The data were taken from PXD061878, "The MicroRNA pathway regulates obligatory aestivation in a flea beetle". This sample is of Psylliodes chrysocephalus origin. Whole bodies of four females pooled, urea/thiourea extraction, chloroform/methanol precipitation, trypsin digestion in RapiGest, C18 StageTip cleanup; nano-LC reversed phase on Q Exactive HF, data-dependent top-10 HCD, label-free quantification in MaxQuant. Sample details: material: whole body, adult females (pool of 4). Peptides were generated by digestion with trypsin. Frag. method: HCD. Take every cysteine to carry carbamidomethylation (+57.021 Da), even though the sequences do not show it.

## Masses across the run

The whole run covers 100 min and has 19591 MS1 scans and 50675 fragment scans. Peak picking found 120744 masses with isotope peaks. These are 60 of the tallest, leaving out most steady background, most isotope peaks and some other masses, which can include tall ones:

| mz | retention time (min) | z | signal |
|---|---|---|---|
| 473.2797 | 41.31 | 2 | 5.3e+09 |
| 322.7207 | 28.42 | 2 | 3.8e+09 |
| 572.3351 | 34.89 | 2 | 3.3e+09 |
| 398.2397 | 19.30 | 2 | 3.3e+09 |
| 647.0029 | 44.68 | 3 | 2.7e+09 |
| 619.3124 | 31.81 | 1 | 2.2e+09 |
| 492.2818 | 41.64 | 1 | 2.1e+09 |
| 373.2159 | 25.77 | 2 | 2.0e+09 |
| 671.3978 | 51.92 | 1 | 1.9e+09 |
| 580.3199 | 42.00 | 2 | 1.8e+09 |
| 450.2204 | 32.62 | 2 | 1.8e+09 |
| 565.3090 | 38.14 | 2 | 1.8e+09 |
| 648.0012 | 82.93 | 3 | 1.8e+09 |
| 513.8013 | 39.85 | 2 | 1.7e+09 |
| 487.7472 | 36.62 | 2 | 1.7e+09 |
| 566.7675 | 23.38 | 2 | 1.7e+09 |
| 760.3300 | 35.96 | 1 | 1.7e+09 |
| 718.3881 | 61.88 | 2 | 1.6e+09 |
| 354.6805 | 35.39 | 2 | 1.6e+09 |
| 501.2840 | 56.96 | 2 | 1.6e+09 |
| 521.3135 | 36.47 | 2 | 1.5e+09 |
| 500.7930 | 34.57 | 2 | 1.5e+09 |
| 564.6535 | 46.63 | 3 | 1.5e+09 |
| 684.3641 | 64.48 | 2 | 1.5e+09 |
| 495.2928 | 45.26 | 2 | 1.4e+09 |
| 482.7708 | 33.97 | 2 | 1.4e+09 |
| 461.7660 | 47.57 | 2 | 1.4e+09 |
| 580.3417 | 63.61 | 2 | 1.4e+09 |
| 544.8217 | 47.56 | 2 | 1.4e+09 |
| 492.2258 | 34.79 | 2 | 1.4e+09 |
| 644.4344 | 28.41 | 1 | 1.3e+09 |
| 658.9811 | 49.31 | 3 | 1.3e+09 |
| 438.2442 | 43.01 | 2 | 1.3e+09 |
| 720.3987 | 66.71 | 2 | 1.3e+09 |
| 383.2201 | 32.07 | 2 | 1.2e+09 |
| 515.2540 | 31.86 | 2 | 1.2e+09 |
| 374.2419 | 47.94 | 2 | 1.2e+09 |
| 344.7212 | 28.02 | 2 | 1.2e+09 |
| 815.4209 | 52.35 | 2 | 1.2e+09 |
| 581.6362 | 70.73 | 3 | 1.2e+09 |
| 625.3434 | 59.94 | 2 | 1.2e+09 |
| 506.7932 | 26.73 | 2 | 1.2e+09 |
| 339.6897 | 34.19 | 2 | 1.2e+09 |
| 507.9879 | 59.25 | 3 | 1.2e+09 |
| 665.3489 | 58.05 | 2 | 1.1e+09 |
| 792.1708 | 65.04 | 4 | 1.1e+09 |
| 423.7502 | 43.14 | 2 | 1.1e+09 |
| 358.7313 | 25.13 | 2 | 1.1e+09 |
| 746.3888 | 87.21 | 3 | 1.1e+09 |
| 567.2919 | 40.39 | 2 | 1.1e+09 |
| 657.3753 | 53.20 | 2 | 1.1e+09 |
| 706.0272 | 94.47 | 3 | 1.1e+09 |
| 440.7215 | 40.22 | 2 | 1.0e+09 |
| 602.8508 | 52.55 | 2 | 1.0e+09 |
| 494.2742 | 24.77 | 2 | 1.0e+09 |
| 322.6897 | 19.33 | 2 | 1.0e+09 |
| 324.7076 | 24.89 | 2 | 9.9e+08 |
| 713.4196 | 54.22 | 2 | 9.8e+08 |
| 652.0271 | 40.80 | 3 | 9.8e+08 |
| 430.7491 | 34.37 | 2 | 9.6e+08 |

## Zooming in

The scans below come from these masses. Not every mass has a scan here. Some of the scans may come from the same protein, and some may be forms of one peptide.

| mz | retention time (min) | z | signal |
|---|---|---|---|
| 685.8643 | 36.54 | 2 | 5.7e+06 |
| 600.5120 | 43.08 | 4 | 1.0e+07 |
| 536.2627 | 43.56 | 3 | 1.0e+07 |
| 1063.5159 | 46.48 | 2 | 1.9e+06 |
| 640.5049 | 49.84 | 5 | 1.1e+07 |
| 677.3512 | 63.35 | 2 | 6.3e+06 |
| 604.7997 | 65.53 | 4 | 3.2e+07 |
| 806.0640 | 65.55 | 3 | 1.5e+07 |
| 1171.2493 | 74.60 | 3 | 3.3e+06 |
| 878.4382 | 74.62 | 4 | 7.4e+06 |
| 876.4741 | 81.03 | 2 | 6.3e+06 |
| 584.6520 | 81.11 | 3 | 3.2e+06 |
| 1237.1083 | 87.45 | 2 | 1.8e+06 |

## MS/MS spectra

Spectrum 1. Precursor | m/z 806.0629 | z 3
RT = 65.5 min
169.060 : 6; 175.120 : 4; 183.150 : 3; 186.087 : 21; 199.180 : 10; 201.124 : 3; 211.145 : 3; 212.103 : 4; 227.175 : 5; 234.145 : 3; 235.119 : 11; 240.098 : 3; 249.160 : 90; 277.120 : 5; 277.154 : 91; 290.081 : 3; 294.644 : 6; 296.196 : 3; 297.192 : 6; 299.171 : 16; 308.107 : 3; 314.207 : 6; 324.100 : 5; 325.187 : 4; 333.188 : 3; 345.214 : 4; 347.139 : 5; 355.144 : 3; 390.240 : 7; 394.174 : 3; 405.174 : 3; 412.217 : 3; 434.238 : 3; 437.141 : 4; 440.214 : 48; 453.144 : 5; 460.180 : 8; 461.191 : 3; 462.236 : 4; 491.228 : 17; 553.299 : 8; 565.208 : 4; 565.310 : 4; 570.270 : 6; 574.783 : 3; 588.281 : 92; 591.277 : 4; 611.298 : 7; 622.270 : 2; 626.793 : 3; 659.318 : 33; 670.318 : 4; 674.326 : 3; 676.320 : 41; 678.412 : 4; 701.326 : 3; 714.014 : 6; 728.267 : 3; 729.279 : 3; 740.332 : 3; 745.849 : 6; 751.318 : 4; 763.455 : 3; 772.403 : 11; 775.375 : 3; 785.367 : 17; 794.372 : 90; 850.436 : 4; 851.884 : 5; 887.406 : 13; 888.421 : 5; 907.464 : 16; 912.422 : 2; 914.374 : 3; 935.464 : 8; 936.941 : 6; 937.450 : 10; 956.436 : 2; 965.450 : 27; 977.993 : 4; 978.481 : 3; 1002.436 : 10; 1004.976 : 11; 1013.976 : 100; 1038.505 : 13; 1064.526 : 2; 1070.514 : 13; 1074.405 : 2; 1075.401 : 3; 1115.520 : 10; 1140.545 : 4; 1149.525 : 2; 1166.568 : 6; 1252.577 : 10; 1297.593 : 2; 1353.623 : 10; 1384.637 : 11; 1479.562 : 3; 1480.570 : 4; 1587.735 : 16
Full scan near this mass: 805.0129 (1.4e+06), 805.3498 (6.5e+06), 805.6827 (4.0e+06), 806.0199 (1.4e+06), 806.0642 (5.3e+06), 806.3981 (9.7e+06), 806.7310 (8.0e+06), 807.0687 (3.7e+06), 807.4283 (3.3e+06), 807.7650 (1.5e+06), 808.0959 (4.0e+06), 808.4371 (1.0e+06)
Ions assigned: 175.120 (y1), 183.150 (int(LP-CO)), 199.180 (int(IL-CO)), 211.145 (int(LP)), 212.103 (int(PGG)), 227.175 (int(IL)), 235.119 (int(PH)), 249.160 (a2), 277.120 (int(FE)), 277.154 (b2), 325.187 (int(LPGG)), 333.188 (y3), 390.240 (b3), 440.214 (int(PGGID)), 611.298 (y5), 626.793 (y10++), 676.320 (y18+++), 714.014 (y19+++), 740.332 (y6), 745.849 (y12++), 785.367 (y13-H2O++), 794.372 (y13++), 851.884 (y14++), 887.406 (y7), 936.941 (y16++), 937.450 (y16++ 13C), 956.436 (y17-H2O++), 965.450 (y17++), 1002.436 (y8), 1004.976 (y18-H2O++), 1013.976 (y18++), 1070.514 (y19++), 1115.520 (y9), 1252.577 (y10), 1353.623 (y11), 1587.735 (y13)
Leading candidate: YILPGGIDPHTHLDFEFMGTR
Est. probability: 99%
Likely also present: GQLYCEYCFEQYLAPPCSK [z=3] - 186.087 (b2), 234.145 (y2), 299.171 (b3), 394.174 (y3), 462.236 (b4), 491.228 (y4), 588.281 (y5), 622.270 (b5), 659.318 (y6), 772.403 (y7), 914.374 (b7), 935.464 (y8), 1074.405 (b8)

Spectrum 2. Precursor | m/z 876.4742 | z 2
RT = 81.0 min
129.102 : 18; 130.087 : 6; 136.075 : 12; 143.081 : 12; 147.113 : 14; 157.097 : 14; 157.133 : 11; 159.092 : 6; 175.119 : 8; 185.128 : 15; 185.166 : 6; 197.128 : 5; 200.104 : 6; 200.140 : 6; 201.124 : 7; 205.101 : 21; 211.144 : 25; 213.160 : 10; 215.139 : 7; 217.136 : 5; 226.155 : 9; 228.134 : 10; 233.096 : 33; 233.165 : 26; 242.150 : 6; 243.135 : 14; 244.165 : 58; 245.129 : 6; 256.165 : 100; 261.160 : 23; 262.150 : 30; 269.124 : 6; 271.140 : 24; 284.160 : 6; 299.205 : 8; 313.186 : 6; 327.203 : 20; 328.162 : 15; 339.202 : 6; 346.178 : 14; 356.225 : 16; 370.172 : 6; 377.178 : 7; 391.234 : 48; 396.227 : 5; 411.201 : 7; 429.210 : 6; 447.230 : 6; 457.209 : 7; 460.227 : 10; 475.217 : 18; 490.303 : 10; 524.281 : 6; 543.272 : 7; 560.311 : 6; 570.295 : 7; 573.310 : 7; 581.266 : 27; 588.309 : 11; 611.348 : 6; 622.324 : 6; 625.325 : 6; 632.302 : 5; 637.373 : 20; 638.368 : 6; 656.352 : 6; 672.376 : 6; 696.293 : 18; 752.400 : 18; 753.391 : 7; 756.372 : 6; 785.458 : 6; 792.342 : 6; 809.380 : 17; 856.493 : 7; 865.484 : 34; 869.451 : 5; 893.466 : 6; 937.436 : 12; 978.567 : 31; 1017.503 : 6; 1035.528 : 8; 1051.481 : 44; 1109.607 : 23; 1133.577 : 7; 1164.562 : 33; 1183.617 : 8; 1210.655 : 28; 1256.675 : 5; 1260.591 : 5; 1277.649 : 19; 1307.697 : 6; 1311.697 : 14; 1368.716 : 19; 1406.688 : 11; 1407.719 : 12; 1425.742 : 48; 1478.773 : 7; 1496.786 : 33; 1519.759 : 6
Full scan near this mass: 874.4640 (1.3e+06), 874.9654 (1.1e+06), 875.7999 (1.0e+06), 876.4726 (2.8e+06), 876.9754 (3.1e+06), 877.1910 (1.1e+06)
Ions assigned: 129.102 (y1-H2O), 130.087 (y1-NH3), 143.081 (b2), 147.113 (y1), 157.133 (int(AI-CO)), 185.128 (int(AI)), 205.101 (int(TM-CO)), 217.136 (int(FP-CO)), 226.155 (y2-H2O), 233.096 (int(TM)), 242.150 (int(IAG)), 244.165 (y2), 245.129 (int(FP)), 256.165 (b3), 299.205 (a4), 313.186 (int(AIAG)), 327.203 (b4), 346.178 (int(TMI)), 391.234 (y3), 447.230 (int(TTMI)), 490.303 (y4), 524.281 (b7-H2O), 625.325 (b8-H2O), 637.373 (y5), 656.352 (y11++), 752.400 (y6), 756.372 (b9-H2O), 865.484 (y7), 869.451 (b10-H2O), 978.567 (y8), 1109.607 (y9), 1210.655 (y10), 1311.697 (y11), 1368.716 (y12), 1425.742 (y13), 1478.773 (y14-H2O), 1496.786 (y14)
Leading candidate: AAIAGGTTMIIDFVFPK
Est. probability: 99%

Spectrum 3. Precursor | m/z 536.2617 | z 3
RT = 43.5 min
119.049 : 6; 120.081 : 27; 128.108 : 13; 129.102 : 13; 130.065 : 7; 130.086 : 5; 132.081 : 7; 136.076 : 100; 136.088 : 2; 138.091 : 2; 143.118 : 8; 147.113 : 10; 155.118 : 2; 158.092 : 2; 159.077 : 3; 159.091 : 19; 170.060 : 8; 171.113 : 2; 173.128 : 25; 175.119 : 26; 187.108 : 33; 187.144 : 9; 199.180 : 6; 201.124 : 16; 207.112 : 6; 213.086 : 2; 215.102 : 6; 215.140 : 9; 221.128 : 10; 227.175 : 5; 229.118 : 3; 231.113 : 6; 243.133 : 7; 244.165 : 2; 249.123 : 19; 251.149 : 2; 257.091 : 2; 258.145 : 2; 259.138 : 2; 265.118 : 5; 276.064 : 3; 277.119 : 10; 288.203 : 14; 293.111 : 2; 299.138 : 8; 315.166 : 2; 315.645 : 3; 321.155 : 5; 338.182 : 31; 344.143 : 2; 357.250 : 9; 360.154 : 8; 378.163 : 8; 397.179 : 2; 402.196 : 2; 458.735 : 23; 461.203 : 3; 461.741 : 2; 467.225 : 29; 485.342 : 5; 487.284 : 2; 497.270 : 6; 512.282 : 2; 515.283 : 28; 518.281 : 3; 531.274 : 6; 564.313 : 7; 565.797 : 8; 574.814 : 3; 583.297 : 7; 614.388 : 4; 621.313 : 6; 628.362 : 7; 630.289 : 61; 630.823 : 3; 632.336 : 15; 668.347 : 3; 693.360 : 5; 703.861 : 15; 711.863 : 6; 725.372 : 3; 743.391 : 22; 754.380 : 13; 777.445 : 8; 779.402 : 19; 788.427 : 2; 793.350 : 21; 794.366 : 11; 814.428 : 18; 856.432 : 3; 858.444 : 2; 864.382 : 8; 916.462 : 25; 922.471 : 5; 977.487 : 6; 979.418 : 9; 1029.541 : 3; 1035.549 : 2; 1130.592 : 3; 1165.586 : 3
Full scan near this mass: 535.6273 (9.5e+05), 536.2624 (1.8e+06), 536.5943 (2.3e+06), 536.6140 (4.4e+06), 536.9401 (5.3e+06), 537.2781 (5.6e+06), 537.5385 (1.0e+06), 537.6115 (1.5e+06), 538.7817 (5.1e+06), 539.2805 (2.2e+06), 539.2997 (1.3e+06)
Ions assigned: 136.076 (imm Y), 158.092 (y1-NH3), 175.119 (y1), 258.145 (b5++), 315.166 (b3), 315.645 (y4++), 321.155 (y2-NH3), 338.182 (y2), 397.179 (y5++), 402.196 (b4), 467.225 (y3), 487.284 (a5), 497.270 (b5-H2O), 515.283 (b5), 628.362 (b6), 630.289 (y4), 725.372 (b7-H2O), 743.391 (b7), 793.350 (y5), 814.428 (b8), 864.382 (y6), 977.487 (b9), 979.418 (y7)
Leading candidate: KGESLLDAYYEYR
Est. probability: 99%
Likely also present: VTFETIHFTNEIR [z=3] - 201.124 (b2), 288.203 (y2), 632.336 (y5), 779.402 (y6), 916.462 (y7), 1029.541 (y8), 1130.592 (y9)

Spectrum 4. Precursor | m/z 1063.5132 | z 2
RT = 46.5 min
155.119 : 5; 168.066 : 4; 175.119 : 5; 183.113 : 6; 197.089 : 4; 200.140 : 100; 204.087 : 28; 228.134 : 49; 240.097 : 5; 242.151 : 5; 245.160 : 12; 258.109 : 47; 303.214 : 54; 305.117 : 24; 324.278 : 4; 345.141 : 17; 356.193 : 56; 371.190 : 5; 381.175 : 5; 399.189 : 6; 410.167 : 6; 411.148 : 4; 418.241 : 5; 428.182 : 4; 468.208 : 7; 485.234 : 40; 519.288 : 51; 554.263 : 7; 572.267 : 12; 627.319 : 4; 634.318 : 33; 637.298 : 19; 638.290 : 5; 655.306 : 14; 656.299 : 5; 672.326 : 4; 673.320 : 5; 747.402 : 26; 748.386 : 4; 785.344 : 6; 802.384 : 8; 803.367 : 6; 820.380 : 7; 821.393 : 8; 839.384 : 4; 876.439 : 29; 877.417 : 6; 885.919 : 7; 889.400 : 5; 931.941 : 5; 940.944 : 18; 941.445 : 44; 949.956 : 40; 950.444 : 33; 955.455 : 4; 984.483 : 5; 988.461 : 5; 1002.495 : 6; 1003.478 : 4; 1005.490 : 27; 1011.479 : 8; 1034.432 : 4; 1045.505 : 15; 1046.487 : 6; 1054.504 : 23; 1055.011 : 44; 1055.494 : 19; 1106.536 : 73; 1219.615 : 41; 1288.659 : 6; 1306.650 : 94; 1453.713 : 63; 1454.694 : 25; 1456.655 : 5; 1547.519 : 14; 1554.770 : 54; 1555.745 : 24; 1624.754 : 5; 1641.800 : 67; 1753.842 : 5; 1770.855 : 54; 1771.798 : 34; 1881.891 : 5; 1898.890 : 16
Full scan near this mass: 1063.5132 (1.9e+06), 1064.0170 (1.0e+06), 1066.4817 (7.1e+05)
Ions assigned: 200.140 (a2), 228.134 (b2), 240.097 (int(QE-H2O)), 242.151 (int(IQ)), 258.109 (int(QE)), 303.214 (y2), 345.141 (int(QES)), 356.193 (b3), 371.190 (int(IQE)), 418.241 (y3), 468.208 (b4-NH3), 485.234 (b4), 519.288 (y4), 554.263 (b5-H2O), 572.267 (b5), 634.318 (y5), 655.306 (b6-H2O), 656.299 (b6-NH3), 673.320 (b6), 747.402 (y6), 802.384 (b7-H2O), 803.367 (b7-NH3), 820.380 (b7), 821.393 (y14++), 876.439 (y7), 877.417 (y15-NH3++), 885.919 (y15++), 889.400 (b8-H2O), 940.944 (y16-H2O++), 941.445 (y16-NH3++), 949.956 (y16++), 988.461 (y8-NH3), 1002.495 (b9-H2O), 1003.478 (b9-NH3), 1005.490 (y8), 1054.504 (precursor-H2O++), 1055.011 (precursor-NH3++), 1106.536 (y9), 1219.615 (y10), 1288.659 (y11-H2O), 1306.650 (y11), 1453.713 (y12), 1554.770 (y13), 1624.754 (y14-NH3), 1641.800 (y14), 1753.842 (y15-NH3), 1770.855 (y15), 1881.891 (y16-NH3), 1898.890 (y16)
Leading candidate: NIQESTFSLTEELDTDRK
Est. probability: 99%

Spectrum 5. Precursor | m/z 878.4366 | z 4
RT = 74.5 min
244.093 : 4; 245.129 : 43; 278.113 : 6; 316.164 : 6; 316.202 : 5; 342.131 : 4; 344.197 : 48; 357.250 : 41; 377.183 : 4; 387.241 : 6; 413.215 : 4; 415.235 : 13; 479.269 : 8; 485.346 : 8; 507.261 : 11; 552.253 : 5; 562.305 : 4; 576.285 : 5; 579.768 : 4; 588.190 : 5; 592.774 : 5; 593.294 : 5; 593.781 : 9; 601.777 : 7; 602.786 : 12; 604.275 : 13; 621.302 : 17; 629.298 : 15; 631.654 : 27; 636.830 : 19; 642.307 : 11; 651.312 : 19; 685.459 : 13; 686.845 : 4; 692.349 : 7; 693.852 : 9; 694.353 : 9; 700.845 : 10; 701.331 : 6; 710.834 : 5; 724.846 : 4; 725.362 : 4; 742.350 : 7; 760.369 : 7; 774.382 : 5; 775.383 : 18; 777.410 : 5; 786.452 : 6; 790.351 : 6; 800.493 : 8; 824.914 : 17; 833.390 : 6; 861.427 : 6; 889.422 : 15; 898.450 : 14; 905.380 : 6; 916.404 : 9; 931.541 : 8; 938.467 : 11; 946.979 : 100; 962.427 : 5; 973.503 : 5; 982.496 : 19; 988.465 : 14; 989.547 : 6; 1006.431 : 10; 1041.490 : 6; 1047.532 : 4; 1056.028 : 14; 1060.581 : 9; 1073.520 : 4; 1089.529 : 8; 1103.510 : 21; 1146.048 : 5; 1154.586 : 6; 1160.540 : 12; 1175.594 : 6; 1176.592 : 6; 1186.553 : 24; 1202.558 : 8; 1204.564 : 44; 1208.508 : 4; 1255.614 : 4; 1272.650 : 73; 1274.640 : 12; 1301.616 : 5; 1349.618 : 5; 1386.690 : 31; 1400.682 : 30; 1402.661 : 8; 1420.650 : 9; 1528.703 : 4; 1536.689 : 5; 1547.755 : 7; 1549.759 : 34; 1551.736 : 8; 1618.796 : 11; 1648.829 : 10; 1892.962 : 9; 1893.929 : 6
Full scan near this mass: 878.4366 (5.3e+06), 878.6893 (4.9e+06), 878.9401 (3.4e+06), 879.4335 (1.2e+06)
Ions assigned: 245.129 (int(PF)), 278.113 (int(YN)), 316.164 (int(FAP)), 342.131 (int(PDE)), 344.197 (int(PVF)), 357.250 (y3), 377.183 (int(VYN)), 415.235 (int(PVFA)), 485.346 (y4), 507.261 (int(PFVY)), 593.781 (b11-H2O++), 602.786 (b11++), 621.302 (int(PFVYN)), 631.654 (y16+++), 636.830 (y11++), 642.307 (b12-H2O++), 651.312 (b12++), 685.459 (y6), 693.852 (y12++), 694.353 (y12++ 13C), 700.845 (b13++), 742.350 (b7), 774.382 (b14++), 775.383 (y13++), 800.493 (y7), 824.914 (y14++), 861.427 (a8), 889.422 (b8), 898.450 (y15++), 938.467 (y16-NH3++), 946.979 (y16++), 982.496 (y17++), 1056.028 (y18++), 1060.581 (y9), 1103.510 (b10), 1175.594 (y10), 1176.592 (y10 13C), 1186.553 (b11-H2O), 1204.564 (b11), 1255.614 (y11-NH3), 1272.650 (y11), 1301.616 (b12), 1386.690 (y12), 1400.682 (b13), 1547.755 (b14), 1549.759 (y13), 1618.796 (b15), 1648.829 (y14), 1892.962 (y16)
Leading candidate: VVEGYGHFVDTPVFAPFVYNPDEMDSLKPIK
Est. probability: 99%

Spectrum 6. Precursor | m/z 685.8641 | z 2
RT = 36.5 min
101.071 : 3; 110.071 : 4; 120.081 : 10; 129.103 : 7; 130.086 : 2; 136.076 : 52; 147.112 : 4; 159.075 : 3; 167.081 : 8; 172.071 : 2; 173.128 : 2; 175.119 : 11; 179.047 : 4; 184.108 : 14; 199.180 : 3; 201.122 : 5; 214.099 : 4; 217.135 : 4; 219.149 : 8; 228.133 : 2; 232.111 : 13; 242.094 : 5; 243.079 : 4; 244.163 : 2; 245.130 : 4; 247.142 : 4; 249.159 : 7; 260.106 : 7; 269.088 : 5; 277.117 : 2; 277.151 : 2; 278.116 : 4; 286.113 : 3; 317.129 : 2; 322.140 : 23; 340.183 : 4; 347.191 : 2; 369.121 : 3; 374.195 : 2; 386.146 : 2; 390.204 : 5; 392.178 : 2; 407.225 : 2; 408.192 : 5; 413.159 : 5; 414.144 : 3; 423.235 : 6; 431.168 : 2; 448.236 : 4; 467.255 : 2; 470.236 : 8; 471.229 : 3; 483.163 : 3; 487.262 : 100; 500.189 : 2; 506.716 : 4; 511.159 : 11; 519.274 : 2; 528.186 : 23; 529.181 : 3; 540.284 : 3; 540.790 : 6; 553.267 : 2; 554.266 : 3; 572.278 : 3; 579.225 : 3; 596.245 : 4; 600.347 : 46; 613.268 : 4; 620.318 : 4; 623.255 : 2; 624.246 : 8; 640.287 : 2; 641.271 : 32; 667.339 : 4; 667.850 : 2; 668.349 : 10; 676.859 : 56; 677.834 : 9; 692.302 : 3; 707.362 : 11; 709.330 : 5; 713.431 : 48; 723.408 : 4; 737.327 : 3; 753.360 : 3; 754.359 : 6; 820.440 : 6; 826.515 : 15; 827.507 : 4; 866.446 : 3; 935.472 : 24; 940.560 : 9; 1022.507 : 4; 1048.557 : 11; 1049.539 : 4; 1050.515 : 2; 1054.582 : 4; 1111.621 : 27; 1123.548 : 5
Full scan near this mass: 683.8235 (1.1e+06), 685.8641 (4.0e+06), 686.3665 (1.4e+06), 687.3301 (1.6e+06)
Ions assigned: 101.071 (a1), 159.075 (int(GT)), 172.071 (int(GN)), 175.119 (y1), 228.133 (int(NL)), 232.111 (a2), 242.094 (b2-H2O), 243.079 (b2-NH3), 260.106 (b2), 286.113 (int(GNN)), 317.129 (b3), 413.159 (b4-H2O), 414.144 (b4-NH3), 431.168 (b4), 470.236 (y5-NH3), 487.262 (y5), 528.186 (b5-NH3), 600.347 (y6), 640.287 (b6-H2O), 641.271 (b6-NH3), 676.859 (precursor-H2O++), 713.431 (y7), 754.359 (b7-NH3), 826.515 (y8), 940.560 (y9), 1111.621 (y11)
Leading candidate: QMGNNLIIPGGTR
Est. probability: 99%

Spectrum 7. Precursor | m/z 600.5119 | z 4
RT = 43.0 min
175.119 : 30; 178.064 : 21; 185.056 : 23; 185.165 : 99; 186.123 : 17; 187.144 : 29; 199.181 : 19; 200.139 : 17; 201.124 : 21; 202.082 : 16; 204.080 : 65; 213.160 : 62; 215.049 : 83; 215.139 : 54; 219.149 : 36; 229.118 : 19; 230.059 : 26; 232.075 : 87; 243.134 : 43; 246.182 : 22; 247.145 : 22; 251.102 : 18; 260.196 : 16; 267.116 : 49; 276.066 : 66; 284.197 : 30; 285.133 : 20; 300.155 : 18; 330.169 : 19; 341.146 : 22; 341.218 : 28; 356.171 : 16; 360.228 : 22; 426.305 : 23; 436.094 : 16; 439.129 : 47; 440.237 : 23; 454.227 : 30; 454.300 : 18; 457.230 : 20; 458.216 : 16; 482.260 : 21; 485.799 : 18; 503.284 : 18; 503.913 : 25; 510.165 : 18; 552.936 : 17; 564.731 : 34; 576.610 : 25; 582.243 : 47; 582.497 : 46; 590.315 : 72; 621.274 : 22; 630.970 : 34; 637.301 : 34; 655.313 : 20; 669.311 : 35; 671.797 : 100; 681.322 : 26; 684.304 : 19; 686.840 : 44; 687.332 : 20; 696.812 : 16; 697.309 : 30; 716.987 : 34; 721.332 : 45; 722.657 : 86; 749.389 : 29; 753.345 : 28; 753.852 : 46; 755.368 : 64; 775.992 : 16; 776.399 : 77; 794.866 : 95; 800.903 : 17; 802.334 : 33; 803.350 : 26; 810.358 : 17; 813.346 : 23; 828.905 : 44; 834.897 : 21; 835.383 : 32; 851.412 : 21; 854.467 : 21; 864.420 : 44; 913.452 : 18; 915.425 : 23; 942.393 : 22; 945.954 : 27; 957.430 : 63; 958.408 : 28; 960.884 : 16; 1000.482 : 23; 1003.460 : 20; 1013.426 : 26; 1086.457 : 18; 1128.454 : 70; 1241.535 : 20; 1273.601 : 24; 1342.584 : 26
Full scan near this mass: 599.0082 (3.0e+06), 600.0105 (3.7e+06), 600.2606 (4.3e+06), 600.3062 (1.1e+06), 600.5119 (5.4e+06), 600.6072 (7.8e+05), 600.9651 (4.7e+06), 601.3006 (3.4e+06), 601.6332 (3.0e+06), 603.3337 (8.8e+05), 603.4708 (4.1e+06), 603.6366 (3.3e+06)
Ions assigned: 204.080 (a2), 232.075 (b2), 246.182 (y2), 356.171 (int(AFH)), 436.094 (int(CCD)), 439.129 (int(CDY)), 457.230 (y7++), 503.284 (y4), 503.913 (y12+++), 510.165 (int(CDYA)), 552.936 (y13+++), 576.610 (y14+++), 590.315 (y5), 630.970 (y15+++), 637.301 (y10++), 669.311 (y16+++), 686.840 (y11++), 722.657 (y17+++), 755.368 (y12++), 775.992 (y18+++), 776.399 (y6), 828.905 (y13++), 864.420 (y14++), 913.452 (y7), 945.954 (y15++), 1000.482 (y8), 1003.460 (y16++), 1273.601 (y10)
Leading candidate: ACCDYAFHVCLSHWSEQVK via the M+2 peak
Est. probability: 99%

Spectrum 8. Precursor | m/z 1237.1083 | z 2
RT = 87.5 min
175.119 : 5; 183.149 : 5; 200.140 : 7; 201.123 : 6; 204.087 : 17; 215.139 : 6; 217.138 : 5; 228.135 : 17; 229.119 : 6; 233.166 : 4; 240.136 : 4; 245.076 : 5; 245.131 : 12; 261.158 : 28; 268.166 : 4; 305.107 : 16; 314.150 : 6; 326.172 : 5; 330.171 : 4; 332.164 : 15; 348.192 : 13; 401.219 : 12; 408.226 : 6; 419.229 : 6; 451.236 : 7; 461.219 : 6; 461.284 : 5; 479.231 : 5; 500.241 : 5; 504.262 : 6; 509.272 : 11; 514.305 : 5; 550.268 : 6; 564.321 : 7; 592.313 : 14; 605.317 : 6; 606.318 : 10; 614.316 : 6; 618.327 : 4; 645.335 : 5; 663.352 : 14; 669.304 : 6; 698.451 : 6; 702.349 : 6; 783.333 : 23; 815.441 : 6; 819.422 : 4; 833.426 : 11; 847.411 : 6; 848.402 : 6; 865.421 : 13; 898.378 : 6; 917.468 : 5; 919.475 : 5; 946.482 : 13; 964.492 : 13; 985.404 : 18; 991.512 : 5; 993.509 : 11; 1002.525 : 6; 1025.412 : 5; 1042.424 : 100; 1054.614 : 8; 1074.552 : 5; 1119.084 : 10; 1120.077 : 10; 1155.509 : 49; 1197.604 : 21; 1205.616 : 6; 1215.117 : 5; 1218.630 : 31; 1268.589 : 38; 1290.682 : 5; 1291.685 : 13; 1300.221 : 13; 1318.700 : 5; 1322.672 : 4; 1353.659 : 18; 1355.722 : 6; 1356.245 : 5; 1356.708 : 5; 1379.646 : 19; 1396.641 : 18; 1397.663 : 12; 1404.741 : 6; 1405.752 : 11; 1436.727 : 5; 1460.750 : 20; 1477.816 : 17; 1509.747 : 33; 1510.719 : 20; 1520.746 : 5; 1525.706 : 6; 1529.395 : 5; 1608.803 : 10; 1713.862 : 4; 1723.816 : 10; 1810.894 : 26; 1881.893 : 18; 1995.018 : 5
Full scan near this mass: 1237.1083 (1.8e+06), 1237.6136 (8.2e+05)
Ions assigned: 217.138 (a2), 245.131 (b2), 261.158 (y2), 314.150 (b3-H2O), 332.164 (b3), 348.192 (int(SFL)), 408.226 (y3), 419.229 (int(SFLA)), 451.236 (a4), 461.219 (b4-H2O), 479.231 (b4), 509.272 (y4), 564.321 (a5), 592.313 (b5), 645.335 (b6-H2O), 663.352 (b6), 669.304 (y5), 783.333 (y6), 847.411 (b8-H2O), 865.421 (b8), 898.378 (y7), 946.482 (b9-H2O), 964.492 (b9), 985.404 (y8), 1025.412 (y9-NH3), 1042.424 (y9), 1155.509 (y10), 1205.616 (b11), 1268.589 (y11), 1318.700 (b12), 1379.646 (y12-NH3), 1396.641 (y12), 1509.747 (y13), 1608.803 (y14), 1723.816 (y15), 1810.894 (y16), 1881.893 (y17), 1995.018 (y18)
Leading candidate: LMSFLASDVLQLIGSDNCTFNK
Est. probability: 99%

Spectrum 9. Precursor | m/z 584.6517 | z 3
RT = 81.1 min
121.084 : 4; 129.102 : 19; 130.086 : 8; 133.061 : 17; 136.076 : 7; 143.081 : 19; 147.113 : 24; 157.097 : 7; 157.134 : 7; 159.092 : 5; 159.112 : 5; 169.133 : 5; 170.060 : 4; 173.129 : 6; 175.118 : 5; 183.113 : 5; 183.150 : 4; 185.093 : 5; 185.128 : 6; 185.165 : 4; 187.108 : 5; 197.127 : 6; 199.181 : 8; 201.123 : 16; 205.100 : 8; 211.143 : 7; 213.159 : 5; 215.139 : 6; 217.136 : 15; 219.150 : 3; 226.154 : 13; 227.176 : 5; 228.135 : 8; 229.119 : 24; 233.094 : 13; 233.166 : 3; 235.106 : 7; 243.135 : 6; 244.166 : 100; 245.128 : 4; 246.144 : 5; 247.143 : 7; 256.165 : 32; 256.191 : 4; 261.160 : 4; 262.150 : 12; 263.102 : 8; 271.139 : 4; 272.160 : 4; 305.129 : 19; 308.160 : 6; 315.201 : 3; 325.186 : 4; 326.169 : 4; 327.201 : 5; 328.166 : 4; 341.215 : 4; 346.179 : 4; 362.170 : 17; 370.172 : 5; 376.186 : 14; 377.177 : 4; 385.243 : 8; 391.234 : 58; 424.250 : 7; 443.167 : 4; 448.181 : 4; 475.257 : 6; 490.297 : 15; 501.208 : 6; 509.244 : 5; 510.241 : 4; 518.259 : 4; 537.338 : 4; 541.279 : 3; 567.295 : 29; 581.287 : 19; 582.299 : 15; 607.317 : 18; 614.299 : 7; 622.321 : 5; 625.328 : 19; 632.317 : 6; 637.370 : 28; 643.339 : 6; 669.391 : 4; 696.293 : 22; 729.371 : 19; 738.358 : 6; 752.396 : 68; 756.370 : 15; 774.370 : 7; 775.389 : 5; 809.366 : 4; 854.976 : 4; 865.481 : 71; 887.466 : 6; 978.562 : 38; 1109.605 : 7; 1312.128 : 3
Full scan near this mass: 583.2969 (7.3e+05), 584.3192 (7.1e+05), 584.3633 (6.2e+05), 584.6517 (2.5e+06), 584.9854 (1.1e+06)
Same neutral mass as scan 2, in a different charge state and at about the same time. Shared peaks include scan 2's y2, y3, y4, y5, y6, y7, y8 and y9.
Ions assigned: 129.102 (y1-H2O), 130.086 (y1-NH3), 143.081 (b2), 147.113 (y1), 157.134 (int(AI-CO)), 185.128 (int(AI)), 199.181 (int(II-CO)), 201.123 (int(ID-CO)), 205.100 (int(TM-CO)), 219.150 (int(FV-CO)), 226.154 (y2-H2O), 227.176 (int(II)), 229.119 (int(ID)), 233.094 (int(TM)), 235.106 (int(DF-CO)), 244.166 (y2), 245.128 (int(FP)), 247.143 (int(FV)), 256.165 (b3), 263.102 (int(DF)), 327.201 (b4), 328.166 (int(TMI-H2O)), 346.179 (int(TMI)), 362.170 (int(DFV)), 376.186 (int(IDF)), 391.234 (y3), 475.257 (int(IDFV)), 490.297 (y4), 625.328 (b8-H2O), 637.370 (y5), 643.339 (b8), 752.396 (y6), 756.370 (b9-H2O), 865.481 (y7), 887.466 (b10), 978.562 (y8), 1109.605 (y9)
Leading candidate: AAIAGGTTMIIDFVFPK
Est. probability: 99%

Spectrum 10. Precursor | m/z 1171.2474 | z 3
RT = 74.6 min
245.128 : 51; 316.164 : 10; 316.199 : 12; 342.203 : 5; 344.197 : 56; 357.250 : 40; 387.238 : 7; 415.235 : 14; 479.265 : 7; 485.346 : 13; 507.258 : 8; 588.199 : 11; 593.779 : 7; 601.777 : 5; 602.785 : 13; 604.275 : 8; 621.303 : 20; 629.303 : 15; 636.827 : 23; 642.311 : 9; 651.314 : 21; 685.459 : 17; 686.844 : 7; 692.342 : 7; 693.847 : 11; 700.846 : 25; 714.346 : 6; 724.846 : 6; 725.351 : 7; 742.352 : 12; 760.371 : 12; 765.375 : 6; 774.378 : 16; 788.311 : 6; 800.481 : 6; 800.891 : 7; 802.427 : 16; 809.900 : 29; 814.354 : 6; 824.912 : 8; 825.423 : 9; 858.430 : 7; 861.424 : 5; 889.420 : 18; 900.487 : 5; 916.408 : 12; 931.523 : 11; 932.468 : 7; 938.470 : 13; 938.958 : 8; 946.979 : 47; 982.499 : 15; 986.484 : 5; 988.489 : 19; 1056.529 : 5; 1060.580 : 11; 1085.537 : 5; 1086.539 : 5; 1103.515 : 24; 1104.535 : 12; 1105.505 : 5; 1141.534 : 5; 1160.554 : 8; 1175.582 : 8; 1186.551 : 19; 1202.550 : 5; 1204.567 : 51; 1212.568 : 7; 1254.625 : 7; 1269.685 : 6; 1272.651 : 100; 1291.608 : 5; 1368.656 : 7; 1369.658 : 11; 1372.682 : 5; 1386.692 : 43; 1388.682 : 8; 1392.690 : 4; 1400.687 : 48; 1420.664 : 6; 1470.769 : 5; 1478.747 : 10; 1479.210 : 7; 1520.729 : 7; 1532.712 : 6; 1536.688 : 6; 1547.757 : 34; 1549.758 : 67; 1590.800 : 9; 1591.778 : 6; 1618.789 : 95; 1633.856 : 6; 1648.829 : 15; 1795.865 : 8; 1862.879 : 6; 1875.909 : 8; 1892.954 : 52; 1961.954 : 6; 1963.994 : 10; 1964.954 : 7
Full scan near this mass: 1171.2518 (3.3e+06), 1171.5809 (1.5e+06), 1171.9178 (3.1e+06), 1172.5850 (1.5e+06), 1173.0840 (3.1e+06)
Ions assigned: 245.128 (int(PF)), 316.164 (int(FAP)), 344.197 (int(PVF)), 357.250 (y3), 415.235 (int(PVFA)), 485.346 (y4), 507.258 (int(PFVY)), 588.199 (int(PDEMD)), 593.779 (b11-H2O++), 602.785 (b11++), 621.303 (int(PFVYN)), 636.827 (y11++), 642.311 (b12-H2O++), 651.314 (b12++), 685.459 (y6), 693.847 (y12++), 700.846 (b13++), 742.352 (b7), 765.375 (b14-H2O++), 774.378 (b14++), 800.481 (y7), 800.891 (b15-H2O++), 809.900 (b15++), 824.912 (y14++), 858.430 (b16++), 861.424 (a8), 889.420 (b8), 931.523 (y8), 938.470 (y16-NH3++), 946.979 (y16++), 982.499 (y17++), 988.489 (b9), 1060.580 (y9), 1103.515 (b10), 1175.582 (y10), 1186.551 (b11-H2O), 1204.567 (b11), 1254.625 (y11-H2O), 1272.651 (y11), 1369.658 (y12-NH3), 1372.682 (a13), 1386.692 (y12), 1400.687 (b13), 1532.712 (y13-NH3), 1547.757 (b14), 1549.758 (y13), 1590.800 (a15), 1618.789 (b15), 1648.829 (y14), 1795.865 (y15), 1875.909 (y16-NH3), 1892.954 (y16), 1961.954 (b18), 1963.994 (y17)
Leading candidate: VVEGYGHFVDTPVFAPFVYNPDEMDSLKPIK via the M+1 peak
Est. probability: 99%

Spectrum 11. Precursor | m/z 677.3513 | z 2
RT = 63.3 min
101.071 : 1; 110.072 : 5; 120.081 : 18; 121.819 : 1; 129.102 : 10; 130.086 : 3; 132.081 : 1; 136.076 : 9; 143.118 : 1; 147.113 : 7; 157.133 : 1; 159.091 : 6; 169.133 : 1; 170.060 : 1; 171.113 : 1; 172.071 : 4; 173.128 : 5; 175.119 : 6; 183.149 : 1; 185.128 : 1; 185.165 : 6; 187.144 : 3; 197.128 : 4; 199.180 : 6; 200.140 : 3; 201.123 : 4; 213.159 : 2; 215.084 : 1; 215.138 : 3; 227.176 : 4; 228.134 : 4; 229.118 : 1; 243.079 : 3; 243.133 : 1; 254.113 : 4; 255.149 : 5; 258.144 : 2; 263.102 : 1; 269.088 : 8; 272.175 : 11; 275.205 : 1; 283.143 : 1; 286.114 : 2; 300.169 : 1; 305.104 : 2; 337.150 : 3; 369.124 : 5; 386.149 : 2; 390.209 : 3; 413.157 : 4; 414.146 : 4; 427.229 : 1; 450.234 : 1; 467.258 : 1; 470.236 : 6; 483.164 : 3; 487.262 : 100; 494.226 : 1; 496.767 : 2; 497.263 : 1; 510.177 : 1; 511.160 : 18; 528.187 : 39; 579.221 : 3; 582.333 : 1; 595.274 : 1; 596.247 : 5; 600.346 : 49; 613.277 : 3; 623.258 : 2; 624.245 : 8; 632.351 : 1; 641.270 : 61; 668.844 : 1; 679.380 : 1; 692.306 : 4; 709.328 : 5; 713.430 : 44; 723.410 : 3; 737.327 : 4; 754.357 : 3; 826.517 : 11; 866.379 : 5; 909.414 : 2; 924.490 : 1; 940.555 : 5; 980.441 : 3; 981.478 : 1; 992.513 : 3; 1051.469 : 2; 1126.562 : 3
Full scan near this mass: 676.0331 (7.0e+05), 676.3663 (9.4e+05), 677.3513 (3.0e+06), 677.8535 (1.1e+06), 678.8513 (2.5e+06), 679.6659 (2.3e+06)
Against scan 6, this peptide measures about 17.03 Da lighter. Recurring here: scan 6's y1, y5, y6, y7, y8 and y9. Shifted by that mass: scan 6's b2 to 243.079, b4 to 414.146.
Ions assigned: 101.071 (imm Q), 172.071 (int(GN)), 175.119 (y1), 199.180 (int(LI-CO)), 200.140 (int(NL-CO)), 215.084 (a2), 227.176 (int(LI)), 228.134 (int(NL)), 243.079 (b2), 286.114 (int(GNN)), 386.149 (a4), 390.209 (y4), 414.146 (b4), 470.236 (y5-NH3), 487.262 (y5), 510.177 (b5-H2O), 511.160 (b5-NH3), 528.187 (b5), 582.333 (y6-H2O), 600.346 (y6), 613.277 (a6), 623.258 (b6-H2O), 624.245 (b6-NH3), 641.270 (b6), 668.844 (precursor-NH3++), 713.430 (y7), 737.327 (b7-NH3), 754.357 (b7), 826.517 (y8), 940.555 (y9)
Leading candidate: (-17.03)-QMGNNLIIPGGTR
Est. probability: 99%

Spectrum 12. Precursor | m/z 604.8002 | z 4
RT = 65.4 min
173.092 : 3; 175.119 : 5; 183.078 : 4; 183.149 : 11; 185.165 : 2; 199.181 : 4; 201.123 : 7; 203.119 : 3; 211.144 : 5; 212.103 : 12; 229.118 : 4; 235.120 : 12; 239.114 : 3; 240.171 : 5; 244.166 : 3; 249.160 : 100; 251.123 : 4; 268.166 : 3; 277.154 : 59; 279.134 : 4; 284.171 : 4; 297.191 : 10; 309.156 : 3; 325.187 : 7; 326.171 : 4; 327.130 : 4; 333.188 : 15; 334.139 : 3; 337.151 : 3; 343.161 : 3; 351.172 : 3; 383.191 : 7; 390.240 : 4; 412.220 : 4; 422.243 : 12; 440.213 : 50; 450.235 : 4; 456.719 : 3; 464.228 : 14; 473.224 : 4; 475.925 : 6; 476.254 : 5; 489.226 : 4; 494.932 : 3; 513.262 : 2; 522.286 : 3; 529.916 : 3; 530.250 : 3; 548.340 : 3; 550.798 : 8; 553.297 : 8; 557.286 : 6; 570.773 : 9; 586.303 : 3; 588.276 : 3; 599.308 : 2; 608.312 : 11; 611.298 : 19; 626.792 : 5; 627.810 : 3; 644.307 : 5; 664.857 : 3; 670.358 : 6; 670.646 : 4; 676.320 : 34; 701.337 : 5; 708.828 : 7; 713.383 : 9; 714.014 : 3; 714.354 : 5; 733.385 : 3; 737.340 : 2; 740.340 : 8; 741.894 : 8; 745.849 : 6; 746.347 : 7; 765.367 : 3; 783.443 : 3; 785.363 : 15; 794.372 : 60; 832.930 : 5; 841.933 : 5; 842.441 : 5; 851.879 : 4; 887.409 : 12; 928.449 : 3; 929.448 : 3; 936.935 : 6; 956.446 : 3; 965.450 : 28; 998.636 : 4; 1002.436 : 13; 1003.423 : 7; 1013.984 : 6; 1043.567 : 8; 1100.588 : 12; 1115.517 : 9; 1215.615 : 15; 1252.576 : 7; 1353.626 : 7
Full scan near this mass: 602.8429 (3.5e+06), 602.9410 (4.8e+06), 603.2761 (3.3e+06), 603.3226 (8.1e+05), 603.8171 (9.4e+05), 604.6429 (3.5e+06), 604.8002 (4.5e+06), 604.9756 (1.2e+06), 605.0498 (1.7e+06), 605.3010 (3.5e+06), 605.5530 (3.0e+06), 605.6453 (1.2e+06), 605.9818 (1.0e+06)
The same neutral mass as scan 1, at another charge and at about the same time. Shared peaks include that scan's y12++, y13++, y14++, y16++, y17++, y18++, y18+++ and y19+++.
Ions assigned: 175.119 (y1), 183.149 (int(LP-CO)), 201.123 (int(ID-CO)), 211.144 (int(LP)), 212.103 (int(PGG)), 229.118 (int(ID)), 235.120 (int(PH)), 239.114 (int(HT)), 249.160 (a2), 268.166 (int(LPG)), 277.154 (b2), 325.187 (int(LPGG)), 326.171 (int(IDP)), 333.188 (y3), 343.161 (int(GGID)), 383.191 (int(GIDP)), 390.240 (b3), 440.213 (int(PGGID)), 464.228 (y4), 473.224 (int(PHTH)), 529.916 (y13+++), 530.250 (y13+++ 13C), 611.298 (y5), 626.792 (y10++), 676.320 (y18+++), 701.337 (int(PHTHLD)), 714.014 (y19+++), 714.354 (y19+++ 13C), 737.340 (y12-NH3++), 740.340 (y6), 745.849 (y12++), 746.347 (y12++ 13C), 785.363 (y13-H2O++), 794.372 (y13++), 851.879 (y14++), 887.409 (y7), 936.935 (y16++), 956.446 (y17-H2O++), 965.450 (y17++), 1002.436 (y8), 1013.984 (y18++), 1115.517 (y9), 1252.576 (y10), 1353.626 (y11)
Leading candidate: YILPGGIDPHTHLDFEFMGTR
Est. probability: 99%

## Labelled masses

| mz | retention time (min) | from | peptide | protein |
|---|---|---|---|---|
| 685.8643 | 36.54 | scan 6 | QMGNNLIIPGGTR | dihydropyrimidinase (A0A9P0CP27) |
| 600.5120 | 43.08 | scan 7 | ACCDYAFHVCLSHWSEQVK via the M+2 peak | dihydropyrimidinase (A0A9P0CP27) |
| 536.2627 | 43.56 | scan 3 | KGESLLDAYYEYR | dihydropyrimidinase (A0A9P0CP27) |
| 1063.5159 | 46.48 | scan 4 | NIQESTFSLTEELDTDRK | dihydropyrimidinase (A0A9P0CP27) |
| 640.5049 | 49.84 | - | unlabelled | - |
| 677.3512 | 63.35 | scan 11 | (-17.03)-QMGNNLIIPGGTR | dihydropyrimidinase (A0A9P0CP27) |
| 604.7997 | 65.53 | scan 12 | YILPGGIDPHTHLDFEFMGTR | dihydropyrimidinase (A0A9P0CP27) |
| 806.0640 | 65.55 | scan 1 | YILPGGIDPHTHLDFEFMGTR | dihydropyrimidinase (A0A9P0CP27) |
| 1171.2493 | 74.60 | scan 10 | VVEGYGHFVDTPVFAPFVYNPDEMDSLKPIK via the M+1 peak | dihydropyrimidinase (A0A9P0CP27) |
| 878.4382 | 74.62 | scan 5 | VVEGYGHFVDTPVFAPFVYNPDEMDSLKPIK | dihydropyrimidinase (A0A9P0CP27) |
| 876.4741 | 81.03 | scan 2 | AAIAGGTTMIIDFVFPK | dihydropyrimidinase (A0A9P0CP27) |
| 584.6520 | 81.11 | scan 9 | AAIAGGTTMIIDFVFPK | dihydropyrimidinase (A0A9P0CP27) |
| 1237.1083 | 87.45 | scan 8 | LMSFLASDVLQLIGSDNCTFNK | a variant or close relative of dihydropyrimidinase (A0A9P0CP27) |

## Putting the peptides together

- Scans 1, 2, 3, 4, 5, 6, 7, 8, 9, 10, 11 and 12: 8 peptides of dihydropyrimidinase (PSYICH_LOCUS6754, A0A9P0CP27) or of its close relatives.